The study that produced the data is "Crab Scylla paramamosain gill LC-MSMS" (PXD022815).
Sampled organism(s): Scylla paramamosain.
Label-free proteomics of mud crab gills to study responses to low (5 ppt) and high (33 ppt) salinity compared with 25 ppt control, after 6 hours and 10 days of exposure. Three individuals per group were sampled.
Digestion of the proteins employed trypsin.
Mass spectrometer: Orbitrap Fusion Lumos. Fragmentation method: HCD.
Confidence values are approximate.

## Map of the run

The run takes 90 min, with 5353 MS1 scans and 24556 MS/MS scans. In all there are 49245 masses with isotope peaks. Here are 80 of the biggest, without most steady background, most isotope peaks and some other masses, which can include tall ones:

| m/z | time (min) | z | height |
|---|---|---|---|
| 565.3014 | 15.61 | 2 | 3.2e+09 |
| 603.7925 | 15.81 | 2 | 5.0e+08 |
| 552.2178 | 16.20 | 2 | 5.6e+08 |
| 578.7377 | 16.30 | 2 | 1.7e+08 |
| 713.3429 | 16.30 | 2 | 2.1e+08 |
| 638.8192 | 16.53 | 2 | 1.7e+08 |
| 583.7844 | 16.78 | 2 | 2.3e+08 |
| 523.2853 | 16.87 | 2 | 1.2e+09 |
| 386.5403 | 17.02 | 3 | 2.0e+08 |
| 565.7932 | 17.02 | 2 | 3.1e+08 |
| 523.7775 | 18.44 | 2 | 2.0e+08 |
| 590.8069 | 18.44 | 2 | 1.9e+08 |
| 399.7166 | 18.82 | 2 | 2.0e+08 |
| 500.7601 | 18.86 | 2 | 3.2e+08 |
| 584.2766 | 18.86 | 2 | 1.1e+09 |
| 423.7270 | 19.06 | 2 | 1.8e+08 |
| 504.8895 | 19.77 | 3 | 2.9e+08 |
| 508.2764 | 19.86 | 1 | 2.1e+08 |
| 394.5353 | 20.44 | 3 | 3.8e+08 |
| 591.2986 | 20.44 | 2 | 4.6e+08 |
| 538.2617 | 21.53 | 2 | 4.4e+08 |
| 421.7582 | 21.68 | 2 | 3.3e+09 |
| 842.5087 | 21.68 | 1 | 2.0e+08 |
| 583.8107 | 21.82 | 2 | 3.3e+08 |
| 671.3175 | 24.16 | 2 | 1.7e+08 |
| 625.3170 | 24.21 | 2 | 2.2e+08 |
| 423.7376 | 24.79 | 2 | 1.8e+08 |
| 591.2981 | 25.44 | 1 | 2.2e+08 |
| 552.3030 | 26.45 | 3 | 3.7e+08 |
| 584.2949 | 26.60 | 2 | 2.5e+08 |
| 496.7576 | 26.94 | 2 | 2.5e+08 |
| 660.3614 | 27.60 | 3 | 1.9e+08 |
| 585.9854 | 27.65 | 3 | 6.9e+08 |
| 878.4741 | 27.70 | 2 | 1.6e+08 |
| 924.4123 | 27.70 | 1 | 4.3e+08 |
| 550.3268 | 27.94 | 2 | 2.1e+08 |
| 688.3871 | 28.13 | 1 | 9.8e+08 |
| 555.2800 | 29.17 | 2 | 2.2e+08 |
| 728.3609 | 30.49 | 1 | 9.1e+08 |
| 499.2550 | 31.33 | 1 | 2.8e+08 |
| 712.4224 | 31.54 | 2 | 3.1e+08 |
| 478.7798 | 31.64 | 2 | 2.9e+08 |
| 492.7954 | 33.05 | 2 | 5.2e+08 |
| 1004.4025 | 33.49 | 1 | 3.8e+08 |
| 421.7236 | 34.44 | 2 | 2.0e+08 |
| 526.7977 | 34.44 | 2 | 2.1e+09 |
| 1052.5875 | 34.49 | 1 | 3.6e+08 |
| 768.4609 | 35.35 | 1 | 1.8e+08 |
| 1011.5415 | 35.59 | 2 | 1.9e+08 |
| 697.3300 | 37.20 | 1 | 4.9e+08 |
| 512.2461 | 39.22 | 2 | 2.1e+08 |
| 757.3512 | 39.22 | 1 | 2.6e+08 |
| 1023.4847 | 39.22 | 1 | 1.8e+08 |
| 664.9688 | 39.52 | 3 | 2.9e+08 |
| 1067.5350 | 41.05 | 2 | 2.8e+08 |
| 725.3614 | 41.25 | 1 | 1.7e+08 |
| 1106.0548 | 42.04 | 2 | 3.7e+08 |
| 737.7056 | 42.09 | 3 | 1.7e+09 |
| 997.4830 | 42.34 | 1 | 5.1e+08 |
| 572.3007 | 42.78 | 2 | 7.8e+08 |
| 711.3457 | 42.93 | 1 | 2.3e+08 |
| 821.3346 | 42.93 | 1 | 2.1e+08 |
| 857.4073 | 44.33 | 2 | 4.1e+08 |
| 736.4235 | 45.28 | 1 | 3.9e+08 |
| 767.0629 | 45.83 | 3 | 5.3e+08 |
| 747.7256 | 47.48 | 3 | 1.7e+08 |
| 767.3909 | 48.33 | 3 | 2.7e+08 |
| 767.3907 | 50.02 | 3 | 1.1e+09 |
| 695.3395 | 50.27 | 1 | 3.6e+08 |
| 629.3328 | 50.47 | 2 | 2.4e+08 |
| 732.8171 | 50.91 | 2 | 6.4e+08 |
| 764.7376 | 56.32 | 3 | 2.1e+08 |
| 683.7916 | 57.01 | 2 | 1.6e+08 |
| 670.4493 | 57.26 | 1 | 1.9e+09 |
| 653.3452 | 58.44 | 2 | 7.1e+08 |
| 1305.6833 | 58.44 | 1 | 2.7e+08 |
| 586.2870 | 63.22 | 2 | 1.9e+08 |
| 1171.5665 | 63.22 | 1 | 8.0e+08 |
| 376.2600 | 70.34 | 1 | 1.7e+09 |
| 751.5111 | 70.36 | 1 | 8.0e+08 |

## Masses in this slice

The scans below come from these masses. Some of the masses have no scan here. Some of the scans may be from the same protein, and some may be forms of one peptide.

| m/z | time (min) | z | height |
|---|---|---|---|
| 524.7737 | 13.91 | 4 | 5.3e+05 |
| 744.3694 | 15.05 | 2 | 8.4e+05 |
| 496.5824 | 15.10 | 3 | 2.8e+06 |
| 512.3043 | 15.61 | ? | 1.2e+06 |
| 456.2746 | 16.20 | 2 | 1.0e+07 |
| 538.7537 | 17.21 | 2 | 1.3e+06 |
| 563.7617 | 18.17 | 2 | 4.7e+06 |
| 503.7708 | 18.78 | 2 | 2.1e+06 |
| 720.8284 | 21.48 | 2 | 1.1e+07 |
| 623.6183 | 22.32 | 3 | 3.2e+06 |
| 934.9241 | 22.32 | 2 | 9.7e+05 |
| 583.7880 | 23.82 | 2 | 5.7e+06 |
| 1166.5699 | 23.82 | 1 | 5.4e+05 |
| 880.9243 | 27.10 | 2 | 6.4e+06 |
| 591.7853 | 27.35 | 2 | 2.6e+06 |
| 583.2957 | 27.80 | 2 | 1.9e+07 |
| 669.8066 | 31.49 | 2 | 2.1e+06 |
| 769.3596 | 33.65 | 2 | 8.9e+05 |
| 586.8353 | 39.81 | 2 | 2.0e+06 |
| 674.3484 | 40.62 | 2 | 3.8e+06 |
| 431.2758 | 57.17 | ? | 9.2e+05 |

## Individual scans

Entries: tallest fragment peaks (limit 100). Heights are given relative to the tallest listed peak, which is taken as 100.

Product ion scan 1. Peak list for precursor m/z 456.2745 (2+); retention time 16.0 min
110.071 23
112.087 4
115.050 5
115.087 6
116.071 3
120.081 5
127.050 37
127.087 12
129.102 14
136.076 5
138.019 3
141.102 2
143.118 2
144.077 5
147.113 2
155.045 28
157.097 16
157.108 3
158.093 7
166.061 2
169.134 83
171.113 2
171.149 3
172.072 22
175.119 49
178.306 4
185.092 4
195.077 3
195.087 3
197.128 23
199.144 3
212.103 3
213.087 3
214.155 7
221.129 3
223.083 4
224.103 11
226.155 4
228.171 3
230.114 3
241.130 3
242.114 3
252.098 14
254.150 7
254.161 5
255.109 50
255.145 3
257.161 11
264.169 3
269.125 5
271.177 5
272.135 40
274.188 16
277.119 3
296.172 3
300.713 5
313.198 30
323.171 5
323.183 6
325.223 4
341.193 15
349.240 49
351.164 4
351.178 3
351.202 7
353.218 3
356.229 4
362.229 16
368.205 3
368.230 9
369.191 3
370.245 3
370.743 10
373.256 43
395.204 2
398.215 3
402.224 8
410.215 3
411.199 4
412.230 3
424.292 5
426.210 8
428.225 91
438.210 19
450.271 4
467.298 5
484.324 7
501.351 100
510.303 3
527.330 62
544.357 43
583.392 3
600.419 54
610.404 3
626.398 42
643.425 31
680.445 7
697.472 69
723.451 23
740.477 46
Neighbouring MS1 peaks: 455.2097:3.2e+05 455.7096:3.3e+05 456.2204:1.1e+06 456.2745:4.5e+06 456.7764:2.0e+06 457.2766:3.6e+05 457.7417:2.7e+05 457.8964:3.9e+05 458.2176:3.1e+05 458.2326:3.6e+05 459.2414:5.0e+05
What it could be: {"GNPVK[+43.0058]VVR": "75%", "[+43.0058]-GNPVKVVR": "10%"}
The fragments leave the site open.
From: protein-glutamine gamma-glutamyltransferase (O3P69_015979, A0AAW0T978)
Peak annotations (best match): 527.330 (y4-17); 175.119 (y1); 740.477 (y6); 373.256 (y3); 544.357 (y4); 626.398 (y5-17); 643.425 (y5); 155.045 (b2-17); 723.451 (y6-17); 172.072 (b2); 362.229 (y6-17^2); 274.188 (y2); 252.098 (b3-17); 257.161 (y2-17); 370.743 (y6^2); 368.230 (int(PVK[+43.0058])); 158.093 (y1-17); 467.298 (int(PVK[+43.0058]V)); 269.125 (b3); 144.077 (a2); 356.229 (y3-17); 112.087 (imm. R-17); 351.164 (b4-17); 241.130 (a3); 264.169 (y4-17^2); 370.245 (int(VK[+43.0058]V)); 157.108 (y1-18)

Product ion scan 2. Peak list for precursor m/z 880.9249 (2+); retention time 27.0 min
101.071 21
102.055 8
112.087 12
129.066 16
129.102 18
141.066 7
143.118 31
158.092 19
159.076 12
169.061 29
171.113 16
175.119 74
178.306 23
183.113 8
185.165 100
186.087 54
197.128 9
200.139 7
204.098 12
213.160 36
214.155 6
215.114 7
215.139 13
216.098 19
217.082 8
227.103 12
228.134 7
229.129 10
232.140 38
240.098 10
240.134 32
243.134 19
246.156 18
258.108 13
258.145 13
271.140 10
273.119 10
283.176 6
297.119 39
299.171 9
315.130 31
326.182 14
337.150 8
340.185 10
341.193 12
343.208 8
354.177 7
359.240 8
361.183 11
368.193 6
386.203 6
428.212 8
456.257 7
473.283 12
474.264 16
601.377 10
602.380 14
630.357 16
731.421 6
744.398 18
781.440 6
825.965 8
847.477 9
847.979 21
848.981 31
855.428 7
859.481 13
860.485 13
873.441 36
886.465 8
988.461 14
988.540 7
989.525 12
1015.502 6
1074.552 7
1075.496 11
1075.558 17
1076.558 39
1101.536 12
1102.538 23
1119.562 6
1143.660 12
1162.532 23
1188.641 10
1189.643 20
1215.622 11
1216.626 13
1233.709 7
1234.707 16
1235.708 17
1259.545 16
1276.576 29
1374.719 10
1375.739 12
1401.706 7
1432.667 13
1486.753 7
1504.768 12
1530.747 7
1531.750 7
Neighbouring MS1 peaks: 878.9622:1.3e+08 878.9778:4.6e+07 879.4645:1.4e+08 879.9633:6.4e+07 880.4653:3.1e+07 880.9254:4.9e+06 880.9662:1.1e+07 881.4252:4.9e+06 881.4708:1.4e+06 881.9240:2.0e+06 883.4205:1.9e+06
What it could be: {"GISAGVNSSDENGVLEGR": "99%"}
From: protein-glutamine gamma-glutamyltransferase (O3P69_015979, A0AAW0T978)
Peak annotations: 175.119 (y1); 232.140 (y2); 873.441 (y8); 240.134 (b3-18); 143.118 (a2); 1276.576 (y12); 1162.532 (y11); 158.092 (y1-17); 216.098 (int(SAG)); 744.398 (y7); 630.357 (y6); 474.264 (y4); 171.113 (b2); 1259.545 (y12-17); 988.461 (y9); 258.145 (b3); 1432.667 (y14); 112.087 (imm. R-17); 1075.496 (y10); 361.183 (y3); 271.140 (int(GVN)); 102.055 (imm. E); 215.114 (y2-17); 855.428 (y8-18); 456.257 (y4-18); 228.134 (int(AGV)); 368.193 (b5-18); 386.203 (b5)

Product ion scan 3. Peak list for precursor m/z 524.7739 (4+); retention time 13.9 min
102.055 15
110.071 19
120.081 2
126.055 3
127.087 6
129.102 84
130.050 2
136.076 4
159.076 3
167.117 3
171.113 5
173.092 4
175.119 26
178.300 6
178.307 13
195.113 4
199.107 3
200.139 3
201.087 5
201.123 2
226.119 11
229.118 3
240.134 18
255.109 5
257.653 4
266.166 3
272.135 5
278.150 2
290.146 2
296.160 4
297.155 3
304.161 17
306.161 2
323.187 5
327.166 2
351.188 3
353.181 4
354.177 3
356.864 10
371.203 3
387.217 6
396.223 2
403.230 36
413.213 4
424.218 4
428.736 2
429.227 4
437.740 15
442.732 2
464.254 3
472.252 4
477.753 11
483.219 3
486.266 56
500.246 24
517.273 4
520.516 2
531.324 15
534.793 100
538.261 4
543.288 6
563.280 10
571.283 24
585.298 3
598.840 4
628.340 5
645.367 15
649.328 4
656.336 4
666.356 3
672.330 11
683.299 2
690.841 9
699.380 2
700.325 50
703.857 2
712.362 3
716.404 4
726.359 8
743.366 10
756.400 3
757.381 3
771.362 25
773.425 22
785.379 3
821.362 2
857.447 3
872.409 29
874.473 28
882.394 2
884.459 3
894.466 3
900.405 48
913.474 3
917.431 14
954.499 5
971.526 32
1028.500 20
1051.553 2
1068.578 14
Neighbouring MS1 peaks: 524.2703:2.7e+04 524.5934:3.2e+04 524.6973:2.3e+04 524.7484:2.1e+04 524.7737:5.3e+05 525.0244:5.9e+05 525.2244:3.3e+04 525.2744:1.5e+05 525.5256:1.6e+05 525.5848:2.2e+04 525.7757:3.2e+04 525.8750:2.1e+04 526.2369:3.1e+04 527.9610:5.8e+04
What it could be: {"DRVEAEAEKPPTGANKVER": "99%"}
From: protein-glutamine gamma-glutamyltransferase (O3P69_015979, A0AAW0T978)
Peak annotations: 534.793 (y10^2); 486.266 (y9^2); 700.325 (b6); 900.405 (b8); 403.230 (y3); 971.526 (y9); 872.409 (a8); 874.473 (y8); 175.119 (y1); 771.362 (b7); 571.283 (b5); 500.246 (b4); 773.425 (y7); 1028.500 (b9); 304.161 (y2); 531.324 (y4); 102.055 (imm. E); 437.740 (y8^2); 645.367 (y5); 1068.578 (y10); 672.330 (a6); 477.753 (y9-17^2); 743.366 (a7); 356.864 (y10^3); 563.280 (b10^2); 690.841 (b13^2); 726.359 (b14^2); 543.288 (a5); 387.217 (y7^2); 171.113 (int(PT-28)); 255.109 (b2-17); 954.499 (y9-17); 201.087 (int(EA)); 628.340 (y5-17); 272.135 (b2); 323.187 (y5^2); 598.840 (y11^2); 424.218 (int(PPTGA)); 472.252 (a4); 173.092 (int(EA-28)); 195.113 (int(PP)); 538.261 (int(PPTGAN)); 353.181 (int(PPTG)); 716.404 (y6); 296.160 (int(PPT)); 257.653 (y4-17^2); 429.227 (y8-17^2); 199.107 (int(PT)); 266.166 (y4^2); 354.177 (b3-17); 756.400 (y7-17); 857.447 (y8-17); 371.203 (b3); 159.076 (int(TG)); 167.117 (int(PP-28)); 483.219 (b4-17); 229.118 (int(VE)); 520.516 (p-17^4); 278.150 (int(PPT-18)); 428.736 (y8-18^2); 683.299 (b6-17); 201.123 (int(VE-28)); 327.166 (int(PTGA)); 882.394 (b8-18); 699.380 (y6-17); 1051.553 (y10-17)

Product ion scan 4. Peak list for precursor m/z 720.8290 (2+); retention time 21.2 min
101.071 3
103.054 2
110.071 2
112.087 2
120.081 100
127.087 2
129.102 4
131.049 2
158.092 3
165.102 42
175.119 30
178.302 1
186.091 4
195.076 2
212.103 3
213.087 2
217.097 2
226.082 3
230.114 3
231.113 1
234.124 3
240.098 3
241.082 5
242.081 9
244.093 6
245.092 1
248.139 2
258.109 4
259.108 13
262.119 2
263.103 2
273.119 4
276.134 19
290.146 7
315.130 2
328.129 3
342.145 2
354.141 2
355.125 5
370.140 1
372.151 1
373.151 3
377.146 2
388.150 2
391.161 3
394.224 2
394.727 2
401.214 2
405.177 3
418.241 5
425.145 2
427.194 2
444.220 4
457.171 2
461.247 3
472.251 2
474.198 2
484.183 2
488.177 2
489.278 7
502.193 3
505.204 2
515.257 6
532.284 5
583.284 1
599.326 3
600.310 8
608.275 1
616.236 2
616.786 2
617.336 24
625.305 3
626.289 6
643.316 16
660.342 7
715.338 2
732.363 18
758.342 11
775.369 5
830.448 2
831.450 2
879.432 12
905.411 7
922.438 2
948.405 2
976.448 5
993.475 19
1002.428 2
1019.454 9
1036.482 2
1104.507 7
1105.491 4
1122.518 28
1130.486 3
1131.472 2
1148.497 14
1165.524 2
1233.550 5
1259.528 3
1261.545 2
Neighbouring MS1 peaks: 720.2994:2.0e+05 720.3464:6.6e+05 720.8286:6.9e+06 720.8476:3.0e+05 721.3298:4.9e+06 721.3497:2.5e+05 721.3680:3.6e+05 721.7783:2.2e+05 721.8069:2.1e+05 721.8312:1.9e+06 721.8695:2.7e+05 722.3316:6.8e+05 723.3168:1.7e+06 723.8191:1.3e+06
What it could be: {"[+43.0058]-FQENFDQAKDR": "20%", "FQENFDQAK[+43.0058]DR": "15%"}
The fragments leave the site open.
From: protein-glutamine gamma-glutamyltransferase (O3P69_015979, A0AAW0T978), if the peptide is right
Peak annotations (best match): 120.081 (imm. F); 175.119 (y1); 1122.518 (y9); 617.336 (y5); 993.475 (y8); 732.363 (y6); 879.432 (y7); 600.310 (y5-17); 290.146 (y2); 1104.507 (y9-18); 489.278 (y4); 244.093 (int(EN)); 418.241 (y3); 1233.550 (y10-17); 976.448 (y8-17); 1105.491 (y9-17); 273.119 (y2-17); 258.109 (int(QE)); 391.161 (int(ENF)); 599.326 (y5-18); 226.082 (int(EN-18)); 101.071 (imm. Q); 158.092 (y1-17); 373.151 (int(ENF-18)); 230.114 (int(QE-28)); 240.098 (int(QE-18)); 234.124 (int(NF-28)); 715.338 (y6-17); 262.119 (int(NF)); 315.130 (int(DQA)); 112.087 (imm. R-17); 354.141 (int(QEN-18)); 401.214 (y3-17); 263.103 (int(FD)); 472.251 (y4-17); 616.786 (y10-18^2); 377.146 (int(NFD)); 505.204 (int(NFDQ)); 372.151 (int(QEN))

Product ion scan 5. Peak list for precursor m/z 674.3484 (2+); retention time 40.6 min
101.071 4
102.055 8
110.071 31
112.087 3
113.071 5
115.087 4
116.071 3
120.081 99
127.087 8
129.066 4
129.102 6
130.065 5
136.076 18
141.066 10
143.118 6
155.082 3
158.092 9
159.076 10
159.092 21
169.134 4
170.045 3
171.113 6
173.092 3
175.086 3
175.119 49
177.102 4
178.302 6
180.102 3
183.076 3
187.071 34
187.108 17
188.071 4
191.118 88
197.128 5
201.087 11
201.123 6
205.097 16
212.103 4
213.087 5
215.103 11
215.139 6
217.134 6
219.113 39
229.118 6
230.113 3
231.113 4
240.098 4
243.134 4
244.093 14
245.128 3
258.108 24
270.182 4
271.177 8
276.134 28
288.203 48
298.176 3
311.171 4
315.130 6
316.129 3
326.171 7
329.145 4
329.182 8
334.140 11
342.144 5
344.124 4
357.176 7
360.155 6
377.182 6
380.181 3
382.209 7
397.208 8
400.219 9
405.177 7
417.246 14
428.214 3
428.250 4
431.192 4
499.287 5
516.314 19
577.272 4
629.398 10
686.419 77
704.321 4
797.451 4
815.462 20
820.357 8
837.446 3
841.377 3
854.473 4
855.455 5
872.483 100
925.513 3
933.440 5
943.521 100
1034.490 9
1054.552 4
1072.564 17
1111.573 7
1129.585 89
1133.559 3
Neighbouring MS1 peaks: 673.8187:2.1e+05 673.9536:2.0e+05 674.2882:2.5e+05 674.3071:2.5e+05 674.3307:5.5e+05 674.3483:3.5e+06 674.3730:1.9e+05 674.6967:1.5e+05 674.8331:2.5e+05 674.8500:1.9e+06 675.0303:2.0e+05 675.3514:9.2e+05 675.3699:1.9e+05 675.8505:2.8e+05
What it could be: {"AFGEAGEGLVELR": "99%"}
From: Prohibitin (O3P69_003783, A0AAW0UET0)
Peak annotations: 872.483 (y8); 943.521 (y9); 120.081 (imm. F); 1129.585 (y11); 191.118 (a2); 686.419 (y6); 175.119 (y1); 288.203 (y2); 219.113 (b2); 187.071 (int(GE)); 276.134 (b3); 258.108 (int(GEA)); 815.462 (y7); 516.314 (y4); 1072.564 (y10); 205.097 (int(FG)); 417.246 (y3); 244.093 (int(GEG)); 201.087 (int(EA)); 334.140 (int(FGE)); 159.076 (int(GE-28)); 629.398 (y5); 400.219 (y3-17); 158.092 (y1-17); 271.177 (y2-17); 102.055 (imm. E); 357.176 (int(GEGL)); 1111.573 (y11-18); 405.177 (b4); 171.113 (int(GL)); 143.118 (int(GL-28)); 229.118 (int(VE)); 377.182 (a4); 215.139 (int(EL-28)); 201.123 (int(VE-28)); 315.130 (int(GEAG)); 499.287 (y4-17); 855.455 (y8-17); 101.071 (int(AG-28)); 797.451 (y7-18); 854.473 (y8-18); 129.066 (int(AG)); 270.182 (int(GLV)); 177.102 (int(FG-28)); 240.098 (int(GEA-18)); 1054.552 (y10-18); 243.134 (int(EL)); 316.129 (int(FGE-18)); 925.513 (y9-18); 112.087 (imm. R-17); 183.076 (int(EA-18)); 173.092 (int(EA-28))

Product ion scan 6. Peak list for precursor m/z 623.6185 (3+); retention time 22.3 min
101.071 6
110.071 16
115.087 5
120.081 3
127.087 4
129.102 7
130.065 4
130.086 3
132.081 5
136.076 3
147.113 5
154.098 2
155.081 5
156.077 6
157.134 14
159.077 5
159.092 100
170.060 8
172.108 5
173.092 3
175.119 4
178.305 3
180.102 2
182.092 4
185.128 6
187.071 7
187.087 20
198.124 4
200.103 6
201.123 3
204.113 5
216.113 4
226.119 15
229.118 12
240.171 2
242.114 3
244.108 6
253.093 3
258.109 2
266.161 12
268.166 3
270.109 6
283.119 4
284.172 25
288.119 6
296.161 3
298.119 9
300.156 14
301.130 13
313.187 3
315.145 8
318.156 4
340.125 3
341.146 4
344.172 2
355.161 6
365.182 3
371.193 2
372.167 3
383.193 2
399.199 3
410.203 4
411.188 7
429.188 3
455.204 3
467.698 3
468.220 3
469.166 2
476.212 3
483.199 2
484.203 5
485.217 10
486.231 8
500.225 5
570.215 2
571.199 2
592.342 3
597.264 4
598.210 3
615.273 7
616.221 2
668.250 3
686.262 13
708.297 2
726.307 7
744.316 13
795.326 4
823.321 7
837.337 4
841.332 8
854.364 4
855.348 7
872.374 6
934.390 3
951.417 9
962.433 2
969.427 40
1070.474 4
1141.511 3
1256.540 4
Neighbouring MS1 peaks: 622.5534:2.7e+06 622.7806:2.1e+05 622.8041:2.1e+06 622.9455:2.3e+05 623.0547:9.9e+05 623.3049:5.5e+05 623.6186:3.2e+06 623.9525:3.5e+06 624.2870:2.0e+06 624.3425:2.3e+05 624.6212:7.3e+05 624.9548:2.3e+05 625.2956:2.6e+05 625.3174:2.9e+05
What it could be: {"GGWQAIDATPQEESDHK": "99%"}
From: protein-glutamine gamma-glutamyltransferase (O3P69_015979, A0AAW0T978)
Peak annotations: 159.092 (imm. W); 969.427 (y8); 284.172 (y2); 110.071 (imm. H); 226.119 (int(PQ)); 300.156 (int(AID)); 157.134 (int(AI-28)); 301.130 (b3); 686.262 (int(PQEESD)); 744.316 (y6); 229.118 (int(ID)); 266.161 (y2-18); 485.217 (y8^2); 951.417 (y8-18); 315.145 (int(WQ)); 486.231 (y4); 855.348 (y7-17); 615.273 (y5); 187.071 (int(DA)); 129.102 (y1-18); 726.307 (y6-18); 288.119 (int(DAT)); 270.109 (int(DAT-18)); 200.103 (y3^2); 355.161 (int(PQE)); 185.128 (int(AI)); 244.108 (int(GW)); 872.374 (y7); 101.071 (imm. Q); 147.113 (y1); 484.203 (int(PQEE)); 155.081 (int(AT-18)); 500.225 (b5); 159.077 (int(DA-28)); 597.264 (y5-18); 1256.540 (y11); 1070.474 (y9); 283.119 (b3-18); 854.364 (y7-18); 198.124 (int(PQ-28)); 216.113 (int(GW-28)); 468.220 (y4-18); 173.092 (int(AT)); 476.212 (y8-18^2); 253.093 (int(DH)); 399.199 (y3); 372.167 (int(GWQ)); 1141.511 (y10); 340.125 (int(SDH)); 130.086 (y1-17); 201.123 (int(ID-28)); 429.188 (b4); 313.187 (int(QAI)); 371.193 (int(AIDA)); 469.166 (int(ESDH)); 483.199 (b5-17); 258.109 (int(QE))

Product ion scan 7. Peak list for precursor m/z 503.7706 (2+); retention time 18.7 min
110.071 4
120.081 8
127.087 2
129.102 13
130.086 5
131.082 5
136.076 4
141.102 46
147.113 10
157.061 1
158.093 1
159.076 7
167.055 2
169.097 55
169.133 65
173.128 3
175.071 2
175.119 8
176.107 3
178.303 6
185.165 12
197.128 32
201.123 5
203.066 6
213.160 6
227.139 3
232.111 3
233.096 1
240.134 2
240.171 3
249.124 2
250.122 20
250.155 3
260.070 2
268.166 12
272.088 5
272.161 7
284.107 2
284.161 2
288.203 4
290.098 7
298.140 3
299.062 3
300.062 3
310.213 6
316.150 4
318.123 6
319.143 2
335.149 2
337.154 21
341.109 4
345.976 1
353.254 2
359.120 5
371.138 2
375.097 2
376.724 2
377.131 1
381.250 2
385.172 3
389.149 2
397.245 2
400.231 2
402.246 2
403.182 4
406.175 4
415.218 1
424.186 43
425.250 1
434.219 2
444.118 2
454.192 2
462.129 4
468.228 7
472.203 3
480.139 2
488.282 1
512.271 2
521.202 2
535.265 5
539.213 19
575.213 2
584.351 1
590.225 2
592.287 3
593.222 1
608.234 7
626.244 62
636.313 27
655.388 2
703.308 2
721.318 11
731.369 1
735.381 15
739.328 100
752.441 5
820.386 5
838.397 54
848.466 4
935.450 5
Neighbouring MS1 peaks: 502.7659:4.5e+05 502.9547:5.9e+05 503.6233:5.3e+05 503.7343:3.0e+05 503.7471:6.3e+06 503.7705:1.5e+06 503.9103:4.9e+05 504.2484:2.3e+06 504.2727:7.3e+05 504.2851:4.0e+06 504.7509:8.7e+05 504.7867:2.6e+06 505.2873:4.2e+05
What it could be: {"SALVTTVC[+57.0215]R": "90%"}
From: protein-glutamine gamma-glutamyltransferase (O3P69_015979, A0AAW0T978)
Peak annotations: 636.313 (y5); 735.381 (y6); 175.119 (y1); 159.076 (b2); 272.161 (b3); 318.123 (y2-17); 535.265 (y4); 131.082 (a2); 848.466 (y7); 434.219 (y3); 335.149 (y2); 158.093 (y1-17)

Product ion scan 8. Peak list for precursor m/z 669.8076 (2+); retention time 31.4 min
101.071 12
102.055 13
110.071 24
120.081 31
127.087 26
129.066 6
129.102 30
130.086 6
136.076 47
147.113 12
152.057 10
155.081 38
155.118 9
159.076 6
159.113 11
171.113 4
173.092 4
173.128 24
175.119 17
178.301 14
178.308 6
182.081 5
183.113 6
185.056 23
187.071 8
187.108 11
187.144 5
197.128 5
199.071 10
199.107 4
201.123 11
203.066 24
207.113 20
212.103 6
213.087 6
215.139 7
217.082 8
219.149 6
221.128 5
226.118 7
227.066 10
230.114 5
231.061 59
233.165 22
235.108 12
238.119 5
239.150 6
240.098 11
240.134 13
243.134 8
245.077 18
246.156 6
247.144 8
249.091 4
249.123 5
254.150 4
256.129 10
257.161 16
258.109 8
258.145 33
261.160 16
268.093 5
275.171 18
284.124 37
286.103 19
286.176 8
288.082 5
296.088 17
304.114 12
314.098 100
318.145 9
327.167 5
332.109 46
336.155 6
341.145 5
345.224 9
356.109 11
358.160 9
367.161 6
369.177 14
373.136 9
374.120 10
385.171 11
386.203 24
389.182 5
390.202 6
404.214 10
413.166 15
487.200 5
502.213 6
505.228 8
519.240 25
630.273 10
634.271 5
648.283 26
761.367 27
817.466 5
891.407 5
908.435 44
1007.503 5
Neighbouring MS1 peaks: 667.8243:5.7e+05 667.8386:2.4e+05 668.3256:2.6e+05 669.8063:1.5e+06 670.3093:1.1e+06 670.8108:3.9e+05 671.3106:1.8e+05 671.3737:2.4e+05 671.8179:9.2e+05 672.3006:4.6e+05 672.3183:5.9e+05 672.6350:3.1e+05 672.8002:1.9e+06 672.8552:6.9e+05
What it could be: {"DDTVFLEDEQK": "99%"}
From: protein-glutamine gamma-glutamyltransferase (O3P69_015979, A0AAW0T978)
Peak annotations: 314.098 (b3-18); 231.061 (b2); 332.109 (b3); 908.435 (y7); 258.145 (y2-17); 120.081 (imm. F); 129.102 (y1-18); 761.367 (y6); 648.283 (y5); 519.240 (y4); 386.203 (y3-18); 203.066 (a2); 275.171 (y2); 257.161 (y2-18); 413.166 (b4-18); 102.055 (imm. E); 101.071 (imm. Q); 304.114 (a3); 147.113 (y1); 356.109 (int(EDE-18)); 630.273 (y5-18); 374.120 (int(EDE)); 404.214 (y3); 358.160 (int(LED)); 373.136 (int(DEQ)); 505.228 (int(FLED)); 130.086 (y1-17); 502.213 (y4-17); 390.202 (int(FLE)); 891.407 (y7-17); 1007.503 (y8); 487.200 (int(LEDE))

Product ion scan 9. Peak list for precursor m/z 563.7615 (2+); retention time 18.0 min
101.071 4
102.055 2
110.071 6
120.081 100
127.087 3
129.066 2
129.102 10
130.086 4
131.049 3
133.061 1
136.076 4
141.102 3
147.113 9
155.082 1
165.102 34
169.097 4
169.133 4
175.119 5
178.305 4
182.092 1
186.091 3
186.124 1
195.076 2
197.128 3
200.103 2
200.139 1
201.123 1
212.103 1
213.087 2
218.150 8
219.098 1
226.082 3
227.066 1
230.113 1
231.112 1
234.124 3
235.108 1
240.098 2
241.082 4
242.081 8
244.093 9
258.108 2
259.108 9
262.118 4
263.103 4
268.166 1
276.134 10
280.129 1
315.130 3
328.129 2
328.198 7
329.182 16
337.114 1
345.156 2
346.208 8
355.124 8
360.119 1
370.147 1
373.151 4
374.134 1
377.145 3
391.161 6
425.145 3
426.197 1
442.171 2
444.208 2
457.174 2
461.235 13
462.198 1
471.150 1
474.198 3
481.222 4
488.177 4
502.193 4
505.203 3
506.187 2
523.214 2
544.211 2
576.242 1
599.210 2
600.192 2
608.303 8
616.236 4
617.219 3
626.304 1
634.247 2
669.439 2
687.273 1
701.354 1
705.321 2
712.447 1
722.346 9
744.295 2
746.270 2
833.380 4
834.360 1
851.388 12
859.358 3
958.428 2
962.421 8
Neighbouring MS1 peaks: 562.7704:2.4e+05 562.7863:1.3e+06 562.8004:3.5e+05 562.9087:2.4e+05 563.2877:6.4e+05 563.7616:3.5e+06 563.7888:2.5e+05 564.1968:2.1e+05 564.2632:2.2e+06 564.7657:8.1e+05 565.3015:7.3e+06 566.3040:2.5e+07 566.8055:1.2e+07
What it could be: {"FQENFDQAK": "99%"}
From: protein-glutamine gamma-glutamyltransferase (O3P69_015979, A0AAW0T978)
Peak annotations: 120.081 (imm. F); 329.182 (y3-17); 461.235 (y4); 851.388 (y7); 276.134 (b2); 129.102 (y1-18); 147.113 (y1); 244.093 (int(EN)); 722.346 (y6); 259.108 (b2-17); 218.150 (y2); 608.303 (y5); 346.208 (y3); 962.421 (y8-17); 328.198 (y3-18); 391.161 (int(ENF)); 101.071 (imm. Q); 262.118 (int(NF)); 481.222 (y8-18^2); 833.380 (y7-18); 130.086 (y1-17); 373.151 (int(ENF-18)); 263.103 (int(FD)); 502.193 (b4-17); 377.145 (int(NFD)); 234.124 (int(NF-28)); 226.082 (int(EN-18)); 505.203 (int(NFDQ)); 315.130 (int(DQA)); 200.103 (int(QA)); 258.108 (int(QE)); 506.187 (int(ENFD)); 705.321 (y6-17); 444.208 (y4-17); 102.055 (imm. E); 240.098 (int(QE-18)); 230.113 (int(QE-28)); 426.197 (y7^2); 201.123 (y2-17); 200.139 (y2-18); 834.360 (y7-17); 462.198 (int(FDQA)); 235.108 (int(FD-28))

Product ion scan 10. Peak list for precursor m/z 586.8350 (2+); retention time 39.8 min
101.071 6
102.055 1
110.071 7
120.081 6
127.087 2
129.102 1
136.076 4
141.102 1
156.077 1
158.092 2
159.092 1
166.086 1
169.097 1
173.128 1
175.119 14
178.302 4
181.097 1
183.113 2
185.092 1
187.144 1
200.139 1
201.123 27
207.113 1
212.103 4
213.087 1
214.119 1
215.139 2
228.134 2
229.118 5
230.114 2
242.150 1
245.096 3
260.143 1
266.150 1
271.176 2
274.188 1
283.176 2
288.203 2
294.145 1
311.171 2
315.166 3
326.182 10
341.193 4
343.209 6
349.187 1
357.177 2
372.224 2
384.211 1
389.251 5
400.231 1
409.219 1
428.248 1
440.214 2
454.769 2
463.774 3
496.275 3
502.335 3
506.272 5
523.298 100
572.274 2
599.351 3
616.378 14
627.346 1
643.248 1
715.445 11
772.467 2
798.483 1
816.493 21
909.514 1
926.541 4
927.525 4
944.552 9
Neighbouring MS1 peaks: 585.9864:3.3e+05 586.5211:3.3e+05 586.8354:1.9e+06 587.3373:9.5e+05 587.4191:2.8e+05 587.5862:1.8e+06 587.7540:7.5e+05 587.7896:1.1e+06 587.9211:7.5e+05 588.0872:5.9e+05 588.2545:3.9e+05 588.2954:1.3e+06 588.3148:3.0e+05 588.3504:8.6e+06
What it could be: {"DLQTVNITLR": "99%"}
From: Prohibitin (O3P69_003783, A0AAW0UET0)
Peak annotations: 201.123 (a2); 816.493 (y7); 175.119 (y1); 616.378 (y5); 715.445 (y6); 944.552 (y8); 101.071 (imm. Q); 389.251 (y3); 229.118 (b2); 927.525 (y8-17); 926.541 (y8-18); 502.335 (y4); 463.774 (y8-18^2); 599.351 (y5-17); 315.166 (int(TVN)); 440.214 (b4-18); 288.203 (y2); 372.224 (y3-17); 158.092 (y1-17); 357.177 (b3); 271.176 (y2-17); 798.483 (y7-18); 428.248 (int(TVNI))

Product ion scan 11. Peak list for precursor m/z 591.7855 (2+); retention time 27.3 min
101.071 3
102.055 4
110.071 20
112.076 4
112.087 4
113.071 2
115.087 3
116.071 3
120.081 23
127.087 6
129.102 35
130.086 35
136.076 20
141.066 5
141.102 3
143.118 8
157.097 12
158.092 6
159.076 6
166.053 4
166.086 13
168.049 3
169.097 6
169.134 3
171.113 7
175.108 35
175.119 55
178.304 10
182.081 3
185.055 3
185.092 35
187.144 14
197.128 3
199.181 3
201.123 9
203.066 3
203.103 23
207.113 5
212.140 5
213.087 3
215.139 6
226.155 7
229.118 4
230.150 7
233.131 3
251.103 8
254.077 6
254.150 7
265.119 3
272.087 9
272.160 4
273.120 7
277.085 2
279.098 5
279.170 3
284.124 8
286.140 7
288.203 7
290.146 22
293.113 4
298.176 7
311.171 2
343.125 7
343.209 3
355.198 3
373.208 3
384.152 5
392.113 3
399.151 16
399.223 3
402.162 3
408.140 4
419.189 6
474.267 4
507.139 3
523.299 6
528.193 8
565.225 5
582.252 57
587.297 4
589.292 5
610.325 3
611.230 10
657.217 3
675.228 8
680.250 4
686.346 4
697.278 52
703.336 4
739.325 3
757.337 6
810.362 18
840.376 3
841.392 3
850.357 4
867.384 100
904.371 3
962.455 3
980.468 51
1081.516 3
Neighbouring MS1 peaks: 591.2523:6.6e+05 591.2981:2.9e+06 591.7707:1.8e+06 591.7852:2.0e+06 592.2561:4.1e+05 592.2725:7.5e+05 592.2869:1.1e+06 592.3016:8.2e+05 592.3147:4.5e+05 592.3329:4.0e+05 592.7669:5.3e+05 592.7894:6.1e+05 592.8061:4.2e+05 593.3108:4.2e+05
What it could be: {"TTLGIDYEDR": "99%"}
From: Prohibitin (O3P69_003783, A0AAW0UET0)
Peak annotations: 867.384 (y7); 582.252 (y4); 175.119 (y1); 697.278 (y5); 980.468 (y8); 185.092 (b2-18); 175.108 (a2); 203.103 (b2); 290.146 (y2); 136.076 (imm. Y); 810.362 (y6); 187.144 (int(TL-28)); 201.123 (int(ID-28)); 143.118 (int(LG-28)); 251.103 (int(DY-28)); 171.113 (int(LG)); 273.120 (y2-17); 254.150 (int(TLG-18)); 298.176 (b3-18); 286.140 (int(GID)); 158.092 (y1-17); 215.139 (int(TL)); 419.189 (y3); 279.098 (int(DY)); 565.225 (y4-17); 680.250 (y5-17); 229.118 (int(ID)); 272.160 (int(TLG)); 850.357 (y7-17); 112.087 (imm. R-17); 408.140 (int(DYE)); 102.055 (imm. E); 293.113 (int(YE)); 399.223 (int(LGID)); 373.208 (b4); 265.119 (int(YE-28)); 402.162 (y3-17); 197.128 (int(TL-18)); 1081.516 (y9); 355.198 (b4-18); 962.455 (y8-18)

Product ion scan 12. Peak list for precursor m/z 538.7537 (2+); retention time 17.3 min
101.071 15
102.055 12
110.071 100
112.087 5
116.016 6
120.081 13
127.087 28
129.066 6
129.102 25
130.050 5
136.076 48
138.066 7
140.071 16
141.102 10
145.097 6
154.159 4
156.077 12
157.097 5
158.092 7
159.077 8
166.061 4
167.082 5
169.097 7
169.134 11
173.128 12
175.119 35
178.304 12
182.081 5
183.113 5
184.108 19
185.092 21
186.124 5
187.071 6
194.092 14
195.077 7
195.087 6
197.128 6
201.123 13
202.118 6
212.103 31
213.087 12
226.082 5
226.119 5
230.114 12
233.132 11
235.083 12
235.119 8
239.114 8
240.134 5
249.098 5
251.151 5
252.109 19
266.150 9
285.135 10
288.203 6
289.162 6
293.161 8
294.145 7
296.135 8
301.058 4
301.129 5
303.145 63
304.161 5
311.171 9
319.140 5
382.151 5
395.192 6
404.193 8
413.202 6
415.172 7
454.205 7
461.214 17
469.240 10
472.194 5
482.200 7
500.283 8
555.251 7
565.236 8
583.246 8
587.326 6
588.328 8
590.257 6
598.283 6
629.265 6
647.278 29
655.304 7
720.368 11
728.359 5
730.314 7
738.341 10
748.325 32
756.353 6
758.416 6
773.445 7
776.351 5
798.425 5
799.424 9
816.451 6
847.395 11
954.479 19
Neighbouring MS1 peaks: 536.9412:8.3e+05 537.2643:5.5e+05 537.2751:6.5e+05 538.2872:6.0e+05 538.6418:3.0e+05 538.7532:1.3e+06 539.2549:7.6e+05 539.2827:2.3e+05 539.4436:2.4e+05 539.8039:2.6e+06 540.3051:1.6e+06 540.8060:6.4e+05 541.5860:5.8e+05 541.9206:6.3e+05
What it could be: {"QTVTGEGTHF": "99%"}
From: Prohibitin (O3P69_003783, A0AAW0UET0)
Peak annotations: 110.071 (imm. H); 303.145 (y2); 748.325 (y7); 212.103 (b2-18); 647.278 (y6); 461.214 (y4); 101.071 (a1); 120.081 (imm. F); 230.114 (b2); 213.087 (b2-17); 102.055 (imm. E); 847.395 (y8); 469.240 (b5-18); 285.135 (y2-18); 311.171 (b3-18); 404.193 (y3); 296.135 (int(GTH)); 730.314 (y7-18); 655.304 (b7-18); 202.118 (a2); 598.283 (b6-18); 413.202 (b4-17); 756.353 (b8-18); 629.265 (y6-18); 590.257 (y5)

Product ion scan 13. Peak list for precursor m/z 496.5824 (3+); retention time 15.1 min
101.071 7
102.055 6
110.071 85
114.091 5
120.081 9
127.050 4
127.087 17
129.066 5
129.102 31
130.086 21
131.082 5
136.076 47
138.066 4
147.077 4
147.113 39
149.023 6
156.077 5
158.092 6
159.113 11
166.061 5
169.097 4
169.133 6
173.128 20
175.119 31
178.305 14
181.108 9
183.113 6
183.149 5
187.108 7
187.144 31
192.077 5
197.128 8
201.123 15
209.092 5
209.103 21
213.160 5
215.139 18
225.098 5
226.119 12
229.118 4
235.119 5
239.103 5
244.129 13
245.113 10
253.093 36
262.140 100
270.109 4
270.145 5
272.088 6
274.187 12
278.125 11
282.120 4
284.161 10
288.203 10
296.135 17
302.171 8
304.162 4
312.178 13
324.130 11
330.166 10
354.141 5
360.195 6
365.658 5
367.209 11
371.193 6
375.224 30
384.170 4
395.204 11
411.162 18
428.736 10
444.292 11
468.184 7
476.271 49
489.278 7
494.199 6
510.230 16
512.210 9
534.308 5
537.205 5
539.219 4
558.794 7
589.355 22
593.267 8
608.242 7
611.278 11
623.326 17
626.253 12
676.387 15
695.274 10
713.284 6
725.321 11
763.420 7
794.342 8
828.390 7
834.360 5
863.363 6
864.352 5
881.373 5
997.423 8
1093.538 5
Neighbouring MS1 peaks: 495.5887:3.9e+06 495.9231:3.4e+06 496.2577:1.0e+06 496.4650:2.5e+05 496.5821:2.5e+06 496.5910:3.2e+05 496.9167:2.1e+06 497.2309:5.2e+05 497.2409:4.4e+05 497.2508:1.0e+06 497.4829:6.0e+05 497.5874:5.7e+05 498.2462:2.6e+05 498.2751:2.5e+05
What it could be: {"VSAHDTNSSLTIDK": "99%"}
From: protein-glutamine gamma-glutamyltransferase (O3P69_015979, A0AAW0T978)
Peak annotations: 262.140 (y2); 110.071 (imm. H); 476.271 (y4); 147.113 (y1); 129.102 (y1-18); 375.224 (y3); 589.355 (y5); 130.086 (y1-17); 411.162 (int(SAHD)); 296.135 (int(SAH)); 510.230 (b5); 676.387 (y6); 244.129 (y2-18); 278.125 (int(SAH-18)); 159.113 (a2); 611.278 (b6); 725.321 (b7); 395.204 (b4); 324.130 (int(AHD)); 367.209 (a4); 245.113 (y2-17); 330.166 (int(TID)); 284.161 (int(SLT-18)); 593.267 (b6-18); 794.342 (b8-18); 302.171 (int(SLT)); 763.420 (y7); 468.184 (int(HDTN)); 187.108 (b2); 354.141 (int(HDT)); 1093.538 (y10); 881.373 (b9-18); 169.097 (b2-18)

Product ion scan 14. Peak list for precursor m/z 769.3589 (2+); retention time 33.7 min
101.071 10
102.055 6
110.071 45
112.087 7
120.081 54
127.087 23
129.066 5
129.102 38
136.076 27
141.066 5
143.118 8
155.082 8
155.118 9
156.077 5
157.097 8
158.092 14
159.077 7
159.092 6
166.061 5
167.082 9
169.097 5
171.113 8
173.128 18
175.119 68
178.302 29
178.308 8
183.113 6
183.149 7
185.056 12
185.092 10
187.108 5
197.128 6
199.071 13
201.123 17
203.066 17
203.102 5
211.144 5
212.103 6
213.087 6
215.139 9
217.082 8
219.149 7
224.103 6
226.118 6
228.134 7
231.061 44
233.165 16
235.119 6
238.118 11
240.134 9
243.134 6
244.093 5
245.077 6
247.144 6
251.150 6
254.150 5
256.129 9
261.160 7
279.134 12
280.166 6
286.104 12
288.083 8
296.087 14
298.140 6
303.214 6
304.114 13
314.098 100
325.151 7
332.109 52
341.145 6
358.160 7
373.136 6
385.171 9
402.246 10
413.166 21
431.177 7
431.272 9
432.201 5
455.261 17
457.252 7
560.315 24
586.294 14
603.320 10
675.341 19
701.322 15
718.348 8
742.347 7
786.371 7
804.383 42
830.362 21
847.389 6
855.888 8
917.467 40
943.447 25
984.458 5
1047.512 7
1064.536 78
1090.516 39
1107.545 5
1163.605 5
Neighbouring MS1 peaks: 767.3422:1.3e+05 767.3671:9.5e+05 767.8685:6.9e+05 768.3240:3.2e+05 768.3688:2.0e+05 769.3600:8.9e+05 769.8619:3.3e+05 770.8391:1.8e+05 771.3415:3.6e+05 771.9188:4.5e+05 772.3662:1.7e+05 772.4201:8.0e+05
What it could be: unknown

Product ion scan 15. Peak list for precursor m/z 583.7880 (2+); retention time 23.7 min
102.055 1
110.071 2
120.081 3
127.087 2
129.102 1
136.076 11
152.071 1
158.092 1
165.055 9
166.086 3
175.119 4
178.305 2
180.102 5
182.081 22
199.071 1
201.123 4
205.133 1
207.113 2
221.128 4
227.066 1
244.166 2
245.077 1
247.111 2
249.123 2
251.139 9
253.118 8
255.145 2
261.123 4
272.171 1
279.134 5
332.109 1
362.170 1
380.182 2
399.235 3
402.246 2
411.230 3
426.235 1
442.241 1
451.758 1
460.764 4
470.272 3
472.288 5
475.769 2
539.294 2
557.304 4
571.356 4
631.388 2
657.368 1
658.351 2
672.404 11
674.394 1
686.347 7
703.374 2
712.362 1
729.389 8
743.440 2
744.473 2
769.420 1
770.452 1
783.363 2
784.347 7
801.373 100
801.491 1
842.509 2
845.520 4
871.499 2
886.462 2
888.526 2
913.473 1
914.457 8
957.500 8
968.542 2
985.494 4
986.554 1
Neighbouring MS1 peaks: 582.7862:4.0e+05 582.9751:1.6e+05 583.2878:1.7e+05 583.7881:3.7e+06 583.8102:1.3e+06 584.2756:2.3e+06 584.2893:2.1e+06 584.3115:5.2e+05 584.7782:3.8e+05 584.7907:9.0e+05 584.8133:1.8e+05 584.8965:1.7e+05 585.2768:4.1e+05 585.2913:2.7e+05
What it could be: {"RIEASEDIAY": "99%"}
From: Prohibitin (O3P69_003783, A0AAW0UET0)
Peak annotations: 801.373 (b7); 182.081 (y1); 136.076 (imm. Y); 957.500 (a9); 914.457 (b8); 253.118 (y2); 686.347 (b6); 784.347 (b7-17); 985.494 (b9); 557.304 (b5); 470.272 (b4); 399.235 (b3); 783.363 (b7-18); 539.294 (b5-18); 886.462 (a8); 658.351 (a6); 102.055 (imm. E); 332.109 (int(SED)); 245.077 (int(ED)); 227.066 (int(ED-18))

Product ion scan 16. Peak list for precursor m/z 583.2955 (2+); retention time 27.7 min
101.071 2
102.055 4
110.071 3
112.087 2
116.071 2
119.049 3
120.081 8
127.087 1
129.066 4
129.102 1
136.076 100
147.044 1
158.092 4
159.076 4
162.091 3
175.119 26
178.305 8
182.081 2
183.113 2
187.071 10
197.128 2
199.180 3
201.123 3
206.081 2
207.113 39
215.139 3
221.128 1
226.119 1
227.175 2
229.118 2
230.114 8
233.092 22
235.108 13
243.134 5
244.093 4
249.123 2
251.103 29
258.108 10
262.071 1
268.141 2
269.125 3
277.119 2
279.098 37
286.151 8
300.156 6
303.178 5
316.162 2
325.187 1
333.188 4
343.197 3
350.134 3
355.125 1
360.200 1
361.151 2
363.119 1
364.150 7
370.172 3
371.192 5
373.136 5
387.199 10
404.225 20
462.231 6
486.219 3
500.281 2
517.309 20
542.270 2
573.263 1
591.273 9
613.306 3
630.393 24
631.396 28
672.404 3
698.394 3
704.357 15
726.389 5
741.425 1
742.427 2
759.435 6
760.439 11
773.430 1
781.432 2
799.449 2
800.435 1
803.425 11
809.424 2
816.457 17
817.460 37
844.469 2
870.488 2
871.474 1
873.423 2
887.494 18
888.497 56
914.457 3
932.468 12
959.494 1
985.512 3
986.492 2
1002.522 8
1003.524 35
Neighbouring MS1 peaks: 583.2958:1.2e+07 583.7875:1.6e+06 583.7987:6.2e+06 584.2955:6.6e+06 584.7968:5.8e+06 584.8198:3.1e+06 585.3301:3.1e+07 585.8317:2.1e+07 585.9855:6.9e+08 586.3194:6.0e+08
What it could be: {"YDAGELITQR": "99%"}
From: Prohibitin (O3P69_003783, A0AAW0UET0)
Peak annotations: 136.076 (imm. Y); 279.098 (b2); 251.103 (a2); 175.119 (y1); 630.393 (y5); 517.309 (y4); 404.225 (y3); 887.494 (y8); 816.457 (y7); 258.108 (int(AGE)); 387.199 (y3-17); 187.071 (int(DA)); 230.114 (int(TQ)); 286.151 (y2-17); 1002.522 (y9); 300.156 (int(GEL)); 759.435 (y6); 303.178 (y2); 371.192 (int(AGEL)); 373.136 (int(DAGE)); 243.134 (int(EL)); 102.055 (imm. E); 129.066 (int(AG)); 244.093 (int(DAG)); 158.092 (y1-17); 159.076 (int(DA-28)); 350.134 (b3); 215.139 (int(IT)); 199.180 (int(LI-28)); 343.197 (int(ITQ)); 101.071 (imm. Q); 112.087 (imm. R-17); 197.128 (int(IT-18)); 500.281 (y4-17); 227.175 (int(LI)); 741.425 (y6-18); 325.187 (int(ITQ-18))

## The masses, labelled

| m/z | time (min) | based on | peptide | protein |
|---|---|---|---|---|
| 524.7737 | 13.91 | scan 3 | DRVEAEAEKPPTGANKVER | protein-glutamine gamma-glutamyltransferase (A0AAW0T978) |
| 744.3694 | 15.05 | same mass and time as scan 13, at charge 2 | VSAHDTNSSLTIDK | protein-glutamine gamma-glutamyltransferase (A0AAW0T978) |
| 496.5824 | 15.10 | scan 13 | VSAHDTNSSLTIDK | protein-glutamine gamma-glutamyltransferase (A0AAW0T978) |
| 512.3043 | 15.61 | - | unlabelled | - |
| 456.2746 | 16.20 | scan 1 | GNPVK[+43.0058]VVR (site uncertain) | protein-glutamine gamma-glutamyltransferase (A0AAW0T978) |
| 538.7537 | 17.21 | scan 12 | QTVTGEGTHF | Prohibitin (A0AAW0UET0) |
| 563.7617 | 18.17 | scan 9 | FQENFDQAK | protein-glutamine gamma-glutamyltransferase (A0AAW0T978) |
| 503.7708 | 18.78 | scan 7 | SALVTTVC[+57.0215]R | protein-glutamine gamma-glutamyltransferase (A0AAW0T978) |
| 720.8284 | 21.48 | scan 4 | [+43.0058]-FQENFDQAKDR (only a guess) | protein-glutamine gamma-glutamyltransferase (A0AAW0T978), if the peptide is right |
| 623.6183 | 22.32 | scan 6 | GGWQAIDATPQEESDHK | protein-glutamine gamma-glutamyltransferase (A0AAW0T978) |
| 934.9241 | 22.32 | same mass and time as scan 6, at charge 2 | GGWQAIDATPQEESDHK | protein-glutamine gamma-glutamyltransferase (A0AAW0T978) |
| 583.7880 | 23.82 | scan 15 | RIEASEDIAY | Prohibitin (A0AAW0UET0) |
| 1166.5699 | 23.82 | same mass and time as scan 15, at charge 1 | RIEASEDIAY | Prohibitin (A0AAW0UET0) |
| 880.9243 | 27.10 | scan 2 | GISAGVNSSDENGVLEGR | protein-glutamine gamma-glutamyltransferase (A0AAW0T978) |
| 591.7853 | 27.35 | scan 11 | TTLGIDYEDR | Prohibitin (A0AAW0UET0) |
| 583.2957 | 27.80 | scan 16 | YDAGELITQR | Prohibitin (A0AAW0UET0) |
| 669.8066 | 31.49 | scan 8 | DDTVFLEDEQK | protein-glutamine gamma-glutamyltransferase (A0AAW0T978) |
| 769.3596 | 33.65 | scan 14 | unlabelled | - |
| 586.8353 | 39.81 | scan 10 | DLQTVNITLR | Prohibitin (A0AAW0UET0) |
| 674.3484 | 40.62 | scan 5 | AFGEAGEGLVELR | Prohibitin (A0AAW0UET0) |
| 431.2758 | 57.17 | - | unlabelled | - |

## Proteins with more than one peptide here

- Scans 1, 2, 3, 6, 7, 8, 9 and 13: 8 peptides of protein-glutamine gamma-glutamyltransferase (O3P69_015979, A0AAW0T978). These scans cover residues 29-47, 89-97, 197-207, 260-285, 326-334, 347-360 and 402-418 of its 751 residues. Scan 4 may belong here too.
- Scans 5, 10, 11, 12, 15 and 16: 6 peptides of Prohibitin (O3P69_003783, A0AAW0UET0). These scans cover residues 50-59, 87-96, 111-120, 137-146 and 230-252 of its 275 residues.